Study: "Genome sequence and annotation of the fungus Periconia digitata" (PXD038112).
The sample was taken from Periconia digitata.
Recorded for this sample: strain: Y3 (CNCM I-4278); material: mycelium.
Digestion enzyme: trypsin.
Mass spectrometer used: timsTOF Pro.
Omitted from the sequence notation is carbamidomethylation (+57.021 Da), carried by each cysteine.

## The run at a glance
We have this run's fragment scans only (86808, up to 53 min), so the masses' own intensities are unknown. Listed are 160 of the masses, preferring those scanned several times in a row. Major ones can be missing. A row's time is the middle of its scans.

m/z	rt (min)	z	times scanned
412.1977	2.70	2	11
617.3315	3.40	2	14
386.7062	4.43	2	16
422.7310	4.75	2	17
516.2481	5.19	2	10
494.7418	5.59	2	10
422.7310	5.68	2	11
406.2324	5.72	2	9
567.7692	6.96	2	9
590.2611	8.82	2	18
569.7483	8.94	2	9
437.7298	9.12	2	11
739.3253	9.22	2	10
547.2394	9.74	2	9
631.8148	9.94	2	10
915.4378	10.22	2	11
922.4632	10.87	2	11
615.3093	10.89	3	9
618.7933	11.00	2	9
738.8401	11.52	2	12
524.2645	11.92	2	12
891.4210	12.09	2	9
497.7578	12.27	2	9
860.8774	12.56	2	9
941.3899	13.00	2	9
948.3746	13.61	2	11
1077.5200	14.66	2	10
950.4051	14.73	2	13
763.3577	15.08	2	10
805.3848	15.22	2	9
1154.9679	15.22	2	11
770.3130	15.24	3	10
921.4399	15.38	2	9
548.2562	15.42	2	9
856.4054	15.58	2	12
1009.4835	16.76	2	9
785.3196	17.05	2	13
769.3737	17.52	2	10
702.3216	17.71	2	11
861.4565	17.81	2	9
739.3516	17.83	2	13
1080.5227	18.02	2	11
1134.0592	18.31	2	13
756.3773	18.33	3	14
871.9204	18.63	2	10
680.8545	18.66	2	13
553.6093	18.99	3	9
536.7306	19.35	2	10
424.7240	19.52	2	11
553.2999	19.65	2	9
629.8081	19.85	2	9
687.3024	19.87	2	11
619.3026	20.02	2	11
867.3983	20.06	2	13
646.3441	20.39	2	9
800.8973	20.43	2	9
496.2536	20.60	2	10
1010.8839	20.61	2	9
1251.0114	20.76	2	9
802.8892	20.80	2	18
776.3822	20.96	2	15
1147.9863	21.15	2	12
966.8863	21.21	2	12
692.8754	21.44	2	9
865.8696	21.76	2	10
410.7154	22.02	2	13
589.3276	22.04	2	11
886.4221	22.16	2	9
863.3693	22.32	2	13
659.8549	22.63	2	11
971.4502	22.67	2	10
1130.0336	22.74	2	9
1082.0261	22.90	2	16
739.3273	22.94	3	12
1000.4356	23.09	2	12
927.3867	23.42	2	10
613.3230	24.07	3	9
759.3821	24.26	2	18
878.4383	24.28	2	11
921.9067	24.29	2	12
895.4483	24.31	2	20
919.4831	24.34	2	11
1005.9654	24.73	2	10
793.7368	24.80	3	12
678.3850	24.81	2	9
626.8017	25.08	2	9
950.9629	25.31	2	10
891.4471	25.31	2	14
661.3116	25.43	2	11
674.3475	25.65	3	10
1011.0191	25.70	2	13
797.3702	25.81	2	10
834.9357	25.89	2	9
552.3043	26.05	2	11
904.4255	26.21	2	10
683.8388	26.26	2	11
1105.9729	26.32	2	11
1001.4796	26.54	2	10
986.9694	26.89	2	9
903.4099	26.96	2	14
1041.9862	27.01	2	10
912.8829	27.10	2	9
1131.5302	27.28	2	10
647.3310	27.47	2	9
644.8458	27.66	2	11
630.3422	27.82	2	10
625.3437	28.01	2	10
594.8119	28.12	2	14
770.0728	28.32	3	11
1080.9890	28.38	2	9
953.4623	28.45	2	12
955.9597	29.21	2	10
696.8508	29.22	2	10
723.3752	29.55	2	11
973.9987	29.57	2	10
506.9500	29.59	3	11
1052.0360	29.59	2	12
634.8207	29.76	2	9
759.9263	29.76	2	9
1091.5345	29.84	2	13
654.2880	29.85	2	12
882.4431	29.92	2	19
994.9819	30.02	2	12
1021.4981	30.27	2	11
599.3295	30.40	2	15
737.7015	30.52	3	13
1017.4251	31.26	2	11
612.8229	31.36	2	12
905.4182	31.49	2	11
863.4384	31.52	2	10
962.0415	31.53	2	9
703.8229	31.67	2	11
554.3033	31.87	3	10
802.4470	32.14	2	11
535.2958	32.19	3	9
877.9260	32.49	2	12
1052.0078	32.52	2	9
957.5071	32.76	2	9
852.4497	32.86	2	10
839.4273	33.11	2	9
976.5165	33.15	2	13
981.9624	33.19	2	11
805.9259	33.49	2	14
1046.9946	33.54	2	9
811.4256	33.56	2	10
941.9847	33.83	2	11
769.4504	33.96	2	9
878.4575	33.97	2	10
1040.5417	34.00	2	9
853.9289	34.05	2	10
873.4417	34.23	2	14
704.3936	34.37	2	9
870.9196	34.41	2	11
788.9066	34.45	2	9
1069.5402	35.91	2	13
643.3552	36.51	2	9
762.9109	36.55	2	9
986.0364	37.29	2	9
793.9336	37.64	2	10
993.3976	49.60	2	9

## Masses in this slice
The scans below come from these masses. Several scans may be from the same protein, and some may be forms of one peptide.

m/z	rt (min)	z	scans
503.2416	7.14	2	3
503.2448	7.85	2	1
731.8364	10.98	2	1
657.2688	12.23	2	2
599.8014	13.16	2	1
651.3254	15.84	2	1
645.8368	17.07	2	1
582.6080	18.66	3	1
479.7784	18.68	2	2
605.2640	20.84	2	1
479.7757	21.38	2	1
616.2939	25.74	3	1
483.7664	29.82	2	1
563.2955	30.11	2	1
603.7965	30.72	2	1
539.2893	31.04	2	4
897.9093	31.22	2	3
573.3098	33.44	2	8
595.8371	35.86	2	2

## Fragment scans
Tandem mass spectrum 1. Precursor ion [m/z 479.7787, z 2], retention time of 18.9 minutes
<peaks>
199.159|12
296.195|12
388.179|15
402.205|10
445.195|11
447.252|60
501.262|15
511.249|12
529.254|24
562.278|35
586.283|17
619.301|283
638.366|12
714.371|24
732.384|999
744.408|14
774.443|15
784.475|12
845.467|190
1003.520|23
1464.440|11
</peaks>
Top candidate: LLIGDSGVGK
Match probability: 0.99
Also possible: -
From: Uncharacterized protein (PDIGIT_LOCUS13842, A0A9W4UPP8)
Identified fragments:
447.252,y5
562.278,y6
619.301,y7
732.384,y8
845.467,y9
714.371,y8-H2O

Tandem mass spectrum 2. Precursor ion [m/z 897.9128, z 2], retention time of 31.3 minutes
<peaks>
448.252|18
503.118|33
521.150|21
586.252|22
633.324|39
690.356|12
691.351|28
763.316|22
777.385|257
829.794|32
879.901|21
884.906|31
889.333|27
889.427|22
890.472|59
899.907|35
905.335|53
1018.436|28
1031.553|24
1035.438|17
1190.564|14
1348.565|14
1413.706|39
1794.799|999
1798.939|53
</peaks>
Top candidate: not identified

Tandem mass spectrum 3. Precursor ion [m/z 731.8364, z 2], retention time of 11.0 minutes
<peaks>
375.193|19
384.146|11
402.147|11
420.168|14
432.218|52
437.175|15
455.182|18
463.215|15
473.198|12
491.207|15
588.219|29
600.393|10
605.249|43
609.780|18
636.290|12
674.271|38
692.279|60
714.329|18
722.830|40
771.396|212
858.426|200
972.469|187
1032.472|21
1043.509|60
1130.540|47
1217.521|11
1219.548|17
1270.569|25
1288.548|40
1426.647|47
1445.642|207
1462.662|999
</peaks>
Top candidate: SSASSANSPELGEAR
Match probability: 0.99
Also possible: -
From: t-SNARE affecting a late Golgi compartment protein 1 (PDIGIT_LOCUS2761, A0A9W4XF95)
Identified fragments:
375.193,y3
432.218,y4
771.396,y7
858.426,y8
972.469,y9
1043.509,y10
1130.540,y11
420.168,b5
491.207,b6
605.249,b7
692.279,b8
1217.521,b13
1288.548,b14
636.290,y13-NH3(2+)
473.198,b6-H2O
588.219,b7-NH3
674.271,b8-H2O
463.215,a6
722.830,precursor-H2O(2+)
1462.662,precursor

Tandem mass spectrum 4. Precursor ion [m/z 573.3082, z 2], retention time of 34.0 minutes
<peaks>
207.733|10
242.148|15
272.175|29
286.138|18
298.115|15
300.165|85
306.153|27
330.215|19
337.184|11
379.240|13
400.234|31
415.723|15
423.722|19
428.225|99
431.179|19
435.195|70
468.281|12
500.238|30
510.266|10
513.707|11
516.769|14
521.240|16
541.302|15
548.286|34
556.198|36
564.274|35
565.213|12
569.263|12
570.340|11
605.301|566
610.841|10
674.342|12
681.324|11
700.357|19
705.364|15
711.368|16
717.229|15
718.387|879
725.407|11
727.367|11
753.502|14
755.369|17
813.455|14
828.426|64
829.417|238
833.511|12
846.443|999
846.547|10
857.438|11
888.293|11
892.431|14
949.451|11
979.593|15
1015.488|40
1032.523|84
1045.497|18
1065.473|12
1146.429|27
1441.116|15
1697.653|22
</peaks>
Top candidate: LWQLGIEMR
Match probability: 0.99
Also possible: -
From: Uncharacterized protein (PDIGIT_LOCUS14181, A0A9W4UV91)
Identified fragments:
306.153,y2
435.195,y3
548.286,y4
605.301,y5
718.387,y6
846.443,y7
423.722,y7(2+)
1032.523,y8
516.769,y8(2+)
300.165,b2
428.225,b3
541.302,b4
828.426,y7-H2O
829.417,y7-NH3
1015.488,y8-NH3
272.175,a2
400.234,a3
242.148,int QL

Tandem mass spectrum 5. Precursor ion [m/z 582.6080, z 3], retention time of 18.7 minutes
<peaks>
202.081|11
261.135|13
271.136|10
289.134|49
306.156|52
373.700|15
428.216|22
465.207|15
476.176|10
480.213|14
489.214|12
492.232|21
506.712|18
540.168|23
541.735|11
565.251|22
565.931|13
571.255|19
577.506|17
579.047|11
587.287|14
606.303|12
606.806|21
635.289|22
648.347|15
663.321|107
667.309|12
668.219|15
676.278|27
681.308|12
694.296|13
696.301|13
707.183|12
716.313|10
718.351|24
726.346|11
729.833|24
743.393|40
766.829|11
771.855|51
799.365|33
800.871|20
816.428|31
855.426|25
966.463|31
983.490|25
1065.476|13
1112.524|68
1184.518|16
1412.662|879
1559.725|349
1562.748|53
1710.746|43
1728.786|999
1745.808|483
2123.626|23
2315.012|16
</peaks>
Top candidate: WFSNVEQHATEGVNK
Match probability: 0.99
Also possible: -
From: Uncharacterized protein (PDIGIT_LOCUS13842, A0A9W4UPP8)
Identified fragments:
855.426,y8
428.216,y8(2+)
983.490,y9
1112.524,y10
606.303,y11(2+)
663.321,y12(2+)
1412.662,y13
1559.725,y14
966.463,y9-NH3
771.855,y14-NH3(2+)
541.735,b9-NH3(2+)
306.156,a2
1745.808,precursor
202.081,int SN
271.136,int GVN

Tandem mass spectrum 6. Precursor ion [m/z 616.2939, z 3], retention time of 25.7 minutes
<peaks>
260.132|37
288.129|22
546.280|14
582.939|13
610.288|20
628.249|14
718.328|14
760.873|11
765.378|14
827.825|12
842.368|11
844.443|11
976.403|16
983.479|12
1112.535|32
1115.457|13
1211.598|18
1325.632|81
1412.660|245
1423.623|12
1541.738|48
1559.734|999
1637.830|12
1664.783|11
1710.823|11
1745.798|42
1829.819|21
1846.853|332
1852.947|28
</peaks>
Relative to scan 5, this peptide measures about 101.06 Da heavier. Shared peaks include scan 5's y9, y10, y13 and y14.
Top candidate: TWFSNVEQHATEGVNK
Match probability: 0.99
Also possible: -
From: Uncharacterized protein (PDIGIT_LOCUS13842, A0A9W4UPP8)
Identified fragments:
546.280,y5
983.479,y9
1112.535,y10
1211.598,y11
1325.632,y12
1412.660,y13
1559.734,y14
1745.798,y15
288.129,b2
1541.738,y14-H2O
842.368,b15-NH3(2+)
260.132,a2
610.288,precursor-H2O(3+)
1846.853,precursor

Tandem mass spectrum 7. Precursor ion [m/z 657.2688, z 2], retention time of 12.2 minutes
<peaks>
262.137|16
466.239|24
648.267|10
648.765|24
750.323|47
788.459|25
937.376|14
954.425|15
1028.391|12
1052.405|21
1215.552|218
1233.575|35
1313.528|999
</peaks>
Top candidate: REPT(+79.97)PEFDDK
Match probability: 0.90
Also possible: -
From: Nuclear cap-binding protein subunit 2 (PDIGIT_LOCUS14330, A0A9W4XZ26)
Identified fragments:
262.137,y2
750.323,y6
1028.391,y8
937.376,b7
1052.405,b8
466.239,b4-H3PO4
954.425,b8-H3PO4
648.267,precursor-H2O(2+)
648.765,precursor-NH3(2+)
1313.528,precursor

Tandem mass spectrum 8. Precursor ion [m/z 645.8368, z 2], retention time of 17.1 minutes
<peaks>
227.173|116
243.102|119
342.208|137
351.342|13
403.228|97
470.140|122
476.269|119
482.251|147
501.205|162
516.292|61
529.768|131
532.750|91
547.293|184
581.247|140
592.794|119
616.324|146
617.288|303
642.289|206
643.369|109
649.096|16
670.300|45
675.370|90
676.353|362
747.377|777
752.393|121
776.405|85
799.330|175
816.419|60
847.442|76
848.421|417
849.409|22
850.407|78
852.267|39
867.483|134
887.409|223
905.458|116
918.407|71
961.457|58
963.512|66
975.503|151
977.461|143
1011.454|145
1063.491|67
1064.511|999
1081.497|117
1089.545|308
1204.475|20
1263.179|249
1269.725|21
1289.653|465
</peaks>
Top candidate: ILSTEAEAVETK
Match probability: 0.75
Also possible: -
From: DNA-directed RNA polymerase (PDIGIT_LOCUS15304, A0A9W4UWA1), if the peptide is right
Identified fragments:
476.269,y4
547.293,y5
676.353,y6
747.377,y7
977.461,y9
1064.511,y10
532.750,y10(2+)
227.173,b2

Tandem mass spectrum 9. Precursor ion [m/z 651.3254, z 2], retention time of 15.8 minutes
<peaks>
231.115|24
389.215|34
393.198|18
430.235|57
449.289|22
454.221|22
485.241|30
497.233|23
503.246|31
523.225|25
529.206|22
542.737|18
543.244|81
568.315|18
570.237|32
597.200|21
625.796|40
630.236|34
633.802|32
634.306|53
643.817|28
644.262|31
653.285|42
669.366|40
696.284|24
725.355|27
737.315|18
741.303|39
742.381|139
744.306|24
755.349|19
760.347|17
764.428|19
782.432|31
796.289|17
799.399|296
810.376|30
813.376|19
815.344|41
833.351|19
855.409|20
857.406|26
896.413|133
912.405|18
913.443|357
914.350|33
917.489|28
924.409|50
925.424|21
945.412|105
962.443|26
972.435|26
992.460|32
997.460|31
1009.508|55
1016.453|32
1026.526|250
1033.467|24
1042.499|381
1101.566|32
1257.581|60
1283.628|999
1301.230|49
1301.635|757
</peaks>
Top candidate: unidentified

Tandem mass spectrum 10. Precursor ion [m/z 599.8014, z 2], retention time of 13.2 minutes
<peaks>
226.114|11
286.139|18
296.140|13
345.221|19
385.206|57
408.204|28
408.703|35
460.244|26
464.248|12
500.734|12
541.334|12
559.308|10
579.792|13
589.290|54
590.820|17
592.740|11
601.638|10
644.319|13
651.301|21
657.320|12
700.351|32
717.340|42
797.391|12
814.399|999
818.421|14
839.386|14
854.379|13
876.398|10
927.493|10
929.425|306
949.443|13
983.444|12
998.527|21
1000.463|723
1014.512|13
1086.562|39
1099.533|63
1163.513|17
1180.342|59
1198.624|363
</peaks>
Top candidate: no confident match

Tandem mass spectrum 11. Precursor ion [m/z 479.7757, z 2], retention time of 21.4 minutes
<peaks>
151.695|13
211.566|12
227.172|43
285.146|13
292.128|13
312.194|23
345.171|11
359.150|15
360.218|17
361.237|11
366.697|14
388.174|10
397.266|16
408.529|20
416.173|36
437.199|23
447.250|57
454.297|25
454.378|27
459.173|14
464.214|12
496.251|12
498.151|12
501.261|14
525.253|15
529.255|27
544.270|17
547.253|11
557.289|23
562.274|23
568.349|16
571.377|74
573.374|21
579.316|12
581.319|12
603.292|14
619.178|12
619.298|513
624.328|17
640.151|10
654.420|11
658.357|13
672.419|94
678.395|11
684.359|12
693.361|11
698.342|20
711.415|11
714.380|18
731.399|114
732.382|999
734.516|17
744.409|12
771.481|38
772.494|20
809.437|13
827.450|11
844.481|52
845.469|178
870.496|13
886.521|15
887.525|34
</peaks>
The same precursor as scan 1, but 2 min later. Shared peaks include that scan's y5, y6, y7, y8 and y9.
Top candidate: LLIGDSGVGK
Match probability: 0.99
Also possible: -
From: Uncharacterized protein (PDIGIT_LOCUS13842, A0A9W4UPP8)
Identified fragments:
360.218,y4
447.250,y5
562.274,y6
619.298,y7
732.382,y8
366.697,y8(2+)
845.469,y9
227.172,b2
544.270,y6-H2O
714.380,y8-H2O
827.450,y9-H2O
581.319,b6-H2O
359.150,int DSGV

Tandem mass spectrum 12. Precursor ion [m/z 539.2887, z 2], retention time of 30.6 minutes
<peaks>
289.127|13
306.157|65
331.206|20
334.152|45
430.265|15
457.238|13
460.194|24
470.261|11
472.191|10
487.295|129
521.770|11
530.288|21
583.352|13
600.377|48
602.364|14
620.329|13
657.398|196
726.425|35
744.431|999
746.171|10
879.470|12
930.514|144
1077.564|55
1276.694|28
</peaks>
Top candidate: FWSGLGVGVR
Match probability: 0.99
Also possible: -
From: Uncharacterized protein (PDIGIT_LOCUS14181, A0A9W4UV91)
Identified fragments:
331.206,y3
487.295,y5
600.377,y6
657.398,y7
744.431,y8
930.514,y9
334.152,b2
583.352,y6-NH3
726.425,y8-H2O
460.194,b4-H2O
306.157,a2
530.288,precursor-H2O(2+)

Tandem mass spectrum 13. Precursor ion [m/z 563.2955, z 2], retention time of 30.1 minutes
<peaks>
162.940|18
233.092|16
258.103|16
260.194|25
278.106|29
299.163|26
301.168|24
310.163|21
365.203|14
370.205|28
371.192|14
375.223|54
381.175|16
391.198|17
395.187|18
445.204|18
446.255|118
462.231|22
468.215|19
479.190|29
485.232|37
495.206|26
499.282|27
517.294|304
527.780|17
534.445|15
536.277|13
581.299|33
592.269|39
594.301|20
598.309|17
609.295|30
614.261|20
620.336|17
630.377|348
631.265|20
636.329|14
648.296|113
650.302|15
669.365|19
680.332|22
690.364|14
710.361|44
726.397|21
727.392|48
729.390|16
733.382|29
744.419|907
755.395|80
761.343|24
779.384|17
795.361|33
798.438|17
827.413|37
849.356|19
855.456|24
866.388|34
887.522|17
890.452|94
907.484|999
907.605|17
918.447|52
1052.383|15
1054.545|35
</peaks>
Top candidate: AFYNLAADIK
Match probability: 0.99
Also possible: -
From: Uncharacterized protein (PDIGIT_LOCUS13842, A0A9W4UPP8)
Identified fragments:
260.194,y2
375.223,y3
446.255,y4
517.294,y5
630.377,y6
744.419,y7
907.484,y8
1054.545,y9
527.780,y9(2+)
609.295,b5
680.332,b6
866.388,b8
499.282,y5-H2O
726.397,y7-H2O
727.392,y7-NH3
890.452,y8-NH3
479.190,b4-NH3
592.269,b5-NH3
849.356,b8-NH3
581.299,a5
370.205,int NLAA
371.192,int LAAD
462.231,int YNLA

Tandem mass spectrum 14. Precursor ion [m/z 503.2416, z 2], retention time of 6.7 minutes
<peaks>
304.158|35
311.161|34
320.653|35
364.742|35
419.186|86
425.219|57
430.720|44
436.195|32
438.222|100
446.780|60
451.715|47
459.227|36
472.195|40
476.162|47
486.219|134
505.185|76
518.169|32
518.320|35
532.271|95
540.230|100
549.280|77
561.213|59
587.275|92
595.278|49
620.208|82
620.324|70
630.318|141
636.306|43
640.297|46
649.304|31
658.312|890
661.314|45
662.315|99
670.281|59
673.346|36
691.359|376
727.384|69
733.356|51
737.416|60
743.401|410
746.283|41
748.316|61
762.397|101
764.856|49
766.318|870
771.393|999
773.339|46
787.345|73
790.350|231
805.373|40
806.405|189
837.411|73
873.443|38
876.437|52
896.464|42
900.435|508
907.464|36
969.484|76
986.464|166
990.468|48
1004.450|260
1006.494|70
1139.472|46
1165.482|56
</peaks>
Top candidate: AREETALES
Match probability: 0.95
Also possible: -
From: Uncharacterized protein (PDIGIT_LOCUS14181, A0A9W4UV91)
Identified fragments:
649.304,y6
587.275,b5
658.312,b6
771.393,b7
900.435,b8
640.297,b6-H2O
320.653,b6-H2O(2+)
630.318,a6
743.401,a7

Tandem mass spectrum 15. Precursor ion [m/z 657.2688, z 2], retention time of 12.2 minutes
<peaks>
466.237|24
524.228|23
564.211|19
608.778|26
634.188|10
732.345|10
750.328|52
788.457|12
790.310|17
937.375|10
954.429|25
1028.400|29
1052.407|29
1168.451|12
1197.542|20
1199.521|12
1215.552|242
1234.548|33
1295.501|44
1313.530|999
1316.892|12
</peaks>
The same precursor as scan 7 and at about the same time. The peaks in common include that scan's b7, b8, y6 and y8.
Top candidate: REPT(+79.97)PEFDDK
Match probability: 0.90
Also possible: -
From: Nuclear cap-binding protein subunit 2 (PDIGIT_LOCUS14330, A0A9W4XZ26)
Identified fragments:
524.228,y4
750.328,y6
1028.400,y8
564.211,b4
790.310,b6
937.375,b7
1052.407,b8
466.237,b4-H3PO4
954.429,b8-H3PO4
1313.530,precursor

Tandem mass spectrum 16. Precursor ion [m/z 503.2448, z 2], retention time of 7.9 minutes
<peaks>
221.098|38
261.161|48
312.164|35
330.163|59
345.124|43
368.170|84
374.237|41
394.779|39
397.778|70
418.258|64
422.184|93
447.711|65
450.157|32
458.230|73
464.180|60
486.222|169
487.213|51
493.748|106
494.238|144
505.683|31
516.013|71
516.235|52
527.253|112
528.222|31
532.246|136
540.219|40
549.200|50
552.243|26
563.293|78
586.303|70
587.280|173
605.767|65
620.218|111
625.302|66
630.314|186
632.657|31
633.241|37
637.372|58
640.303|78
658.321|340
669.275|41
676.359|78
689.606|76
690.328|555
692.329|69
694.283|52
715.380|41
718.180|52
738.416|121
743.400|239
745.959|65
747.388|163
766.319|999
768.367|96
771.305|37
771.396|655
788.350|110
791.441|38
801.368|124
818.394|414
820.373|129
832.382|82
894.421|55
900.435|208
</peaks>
Same precursor as scan 14. Recurring here: scan 14's b5, b6, b7 and b8.
Top candidate: AREETALES
Match probability: 0.95
Also possible: -
From: Uncharacterized protein (PDIGIT_LOCUS14181, A0A9W4UV91)
Identified fragments:
486.222,b4
587.280,b5
658.321,b6
771.396,b7
900.435,b8
330.163,y3-H2O
640.303,b6-H2O
458.230,a4
630.314,a6
743.400,a7
494.238,precursor-H2O(2+)
516.235,int REET

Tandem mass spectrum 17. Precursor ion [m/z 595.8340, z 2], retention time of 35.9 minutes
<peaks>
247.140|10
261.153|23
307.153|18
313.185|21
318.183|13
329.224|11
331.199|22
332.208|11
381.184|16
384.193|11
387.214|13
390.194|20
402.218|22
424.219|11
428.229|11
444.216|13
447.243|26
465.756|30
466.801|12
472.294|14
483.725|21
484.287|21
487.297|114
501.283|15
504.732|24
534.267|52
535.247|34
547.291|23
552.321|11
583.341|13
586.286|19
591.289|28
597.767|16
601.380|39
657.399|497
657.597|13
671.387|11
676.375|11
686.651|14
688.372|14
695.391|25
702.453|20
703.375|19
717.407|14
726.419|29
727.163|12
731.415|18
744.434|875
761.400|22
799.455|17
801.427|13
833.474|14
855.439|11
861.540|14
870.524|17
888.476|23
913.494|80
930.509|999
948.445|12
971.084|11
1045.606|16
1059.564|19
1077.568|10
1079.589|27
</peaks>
Against scan 12, the neutral mass is about 113.09 Da heavier. Recurring here: scan 12's y5, y7, y8 and y9. Shifted by that mass: that scan's b2 to 447.243 (b3 here).
Top candidate: LFWSGLGVGVR
Match probability: 0.99
Also possible: -
From: Uncharacterized protein (PDIGIT_LOCUS14181, A0A9W4UV91)
Identified fragments:
487.297,y5
657.399,y7
744.434,y8
930.509,y9
465.756,y9(2+)
1077.568,y10
261.153,b2
447.243,b3
534.267,b4
591.289,b5
761.400,b7
583.341,y6-NH3
726.419,y8-H2O
913.494,y9-NH3
1059.564,y10-H2O
313.185,int GVGV

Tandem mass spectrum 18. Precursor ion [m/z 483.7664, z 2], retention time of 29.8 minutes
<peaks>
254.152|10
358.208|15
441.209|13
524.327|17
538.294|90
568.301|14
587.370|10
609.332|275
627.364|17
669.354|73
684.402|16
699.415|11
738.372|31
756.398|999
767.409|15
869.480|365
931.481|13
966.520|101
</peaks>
Top candidate: PLFASYLR
Match probability: 0.99
Also possible: -
From: t-SNARE affecting a late Golgi compartment protein 1 (PDIGIT_LOCUS2761, A0A9W4XF95)
Identified fragments:
538.294,y4
609.332,y5
756.398,y6
869.480,y7
358.208,b3

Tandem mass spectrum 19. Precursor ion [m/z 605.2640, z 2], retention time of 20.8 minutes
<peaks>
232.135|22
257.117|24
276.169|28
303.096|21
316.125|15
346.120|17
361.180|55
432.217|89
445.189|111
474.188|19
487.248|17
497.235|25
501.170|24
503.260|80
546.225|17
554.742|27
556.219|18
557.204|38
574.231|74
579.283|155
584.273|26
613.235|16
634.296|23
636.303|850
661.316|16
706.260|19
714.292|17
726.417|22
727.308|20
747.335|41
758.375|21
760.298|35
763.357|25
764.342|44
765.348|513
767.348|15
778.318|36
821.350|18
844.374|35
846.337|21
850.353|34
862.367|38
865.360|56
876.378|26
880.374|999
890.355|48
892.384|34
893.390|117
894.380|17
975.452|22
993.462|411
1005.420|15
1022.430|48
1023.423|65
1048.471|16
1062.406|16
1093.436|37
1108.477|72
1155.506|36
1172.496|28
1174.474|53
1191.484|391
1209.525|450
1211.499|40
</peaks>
Top candidate: TDLDEGFAEGR
Match probability: 0.99
Also possible: -
From: Nuclear cap-binding protein subunit 2 (PDIGIT_LOCUS14330, A0A9W4XZ26)
Identified fragments:
232.135,y2
361.180,y3
432.217,y4
579.283,y5
636.303,y6
765.348,y7
880.374,y8
993.462,y9
497.235,y9(2+)
1108.477,y10
554.742,y10(2+)
445.189,b4
574.231,b5
778.318,b7
747.335,y7-H2O
862.367,y8-H2O
975.452,y9-H2O
546.225,y10-NH3(2+)
556.219,b5-H2O
613.235,b6-H2O
760.298,b7-H2O
1209.525,precursor

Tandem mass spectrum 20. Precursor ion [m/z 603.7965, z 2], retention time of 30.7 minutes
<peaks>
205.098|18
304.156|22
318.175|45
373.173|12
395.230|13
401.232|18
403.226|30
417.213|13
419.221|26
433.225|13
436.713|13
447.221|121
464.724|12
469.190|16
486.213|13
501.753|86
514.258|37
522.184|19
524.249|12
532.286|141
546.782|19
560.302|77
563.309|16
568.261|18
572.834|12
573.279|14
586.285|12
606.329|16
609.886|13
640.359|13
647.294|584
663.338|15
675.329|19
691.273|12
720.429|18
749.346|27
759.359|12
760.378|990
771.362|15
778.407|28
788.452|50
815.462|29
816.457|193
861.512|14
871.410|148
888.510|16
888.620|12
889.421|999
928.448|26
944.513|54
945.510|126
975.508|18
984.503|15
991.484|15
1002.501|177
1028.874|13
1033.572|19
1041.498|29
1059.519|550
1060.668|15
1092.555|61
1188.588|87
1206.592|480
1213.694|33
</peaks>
Top candidate: FGLEIDEVER
Match probability: 0.99
Also possible: -
From: t-SNARE affecting a late Golgi compartment protein 1 (PDIGIT_LOCUS2761, A0A9W4XF95)
Identified fragments:
304.156,y2
403.226,y3
647.294,y5
760.378,y6
889.421,y7
1002.501,y8
501.753,y8(2+)
1059.519,y9
205.098,b2
318.175,b3
447.221,b4
560.302,b5
675.329,b6
514.258,y4-H2O
871.410,y7-H2O
984.503,y8-H2O
1041.498,y9-H2O
1206.592,precursor

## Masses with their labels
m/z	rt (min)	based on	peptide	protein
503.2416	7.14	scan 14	AREETALES	Uncharacterized protein (A0A9W4UV91)
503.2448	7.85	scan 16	AREETALES	Uncharacterized protein (A0A9W4UV91)
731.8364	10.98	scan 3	SSASSANSPELGEAR	t-SNARE affecting a late Golgi compartment protein 1 (A0A9W4XF95)
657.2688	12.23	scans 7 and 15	REPT(+79.97)PEFDDK	Nuclear cap-binding protein subunit 2 (A0A9W4XZ26)
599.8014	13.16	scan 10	not assigned	-
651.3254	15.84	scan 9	not assigned	-
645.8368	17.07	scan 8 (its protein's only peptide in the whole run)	ILSTEAEAVETK (uncertain)	DNA-directed RNA polymerase (A0A9W4UWA1), if the peptide is right (rests on one peptide)
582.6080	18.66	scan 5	WFSNVEQHATEGVNK	Uncharacterized protein (A0A9W4UPP8)
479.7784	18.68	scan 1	LLIGDSGVGK	Uncharacterized protein (A0A9W4UPP8)
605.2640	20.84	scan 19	TDLDEGFAEGR	Nuclear cap-binding protein subunit 2 (A0A9W4XZ26)
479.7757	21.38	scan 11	LLIGDSGVGK	Uncharacterized protein (A0A9W4UPP8)
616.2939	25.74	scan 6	TWFSNVEQHATEGVNK	Uncharacterized protein (A0A9W4UPP8)
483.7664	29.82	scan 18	PLFASYLR	t-SNARE affecting a late Golgi compartment protein 1 (A0A9W4XF95)
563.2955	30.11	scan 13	AFYNLAADIK	Uncharacterized protein (A0A9W4UPP8)
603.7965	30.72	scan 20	FGLEIDEVER	t-SNARE affecting a late Golgi compartment protein 1 (A0A9W4XF95)
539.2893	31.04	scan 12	FWSGLGVGVR	Uncharacterized protein (A0A9W4UV91)
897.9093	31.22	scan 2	not assigned	-
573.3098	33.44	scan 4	LWQLGIEMR	Uncharacterized protein (A0A9W4UV91)
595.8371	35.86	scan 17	LFWSGLGVGVR	Uncharacterized protein (A0A9W4UV91)

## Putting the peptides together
- Scans 1, 5, 6, 11 and 13: 4 peptides of Uncharacterized protein (PDIGIT_LOCUS13842, A0A9W4UPP8). These scans cover residues 14-23, 103-118 and 163-172 of its 204 residues.
- Scans 3, 18 and 20: 3 peptides of t-SNARE affecting a late Golgi compartment protein 1 (PDIGIT_LOCUS2761, A0A9W4XF95). These scans cover residues 27-34, 37-51 and 82-91 of its 243 residues.
- Scans 4, 12, 14, 16 and 17: 4 peptides of Uncharacterized protein (PDIGIT_LOCUS14181, A0A9W4UV91). These scans cover residues 6-25 and 77-85 of its 85 residues.
- Scans 7, 15 and 19: 2 peptides of Nuclear cap-binding protein subunit 2 (PDIGIT_LOCUS14330, A0A9W4XZ26). These scans cover residues 36-45 and 123-133 of its 170 residues.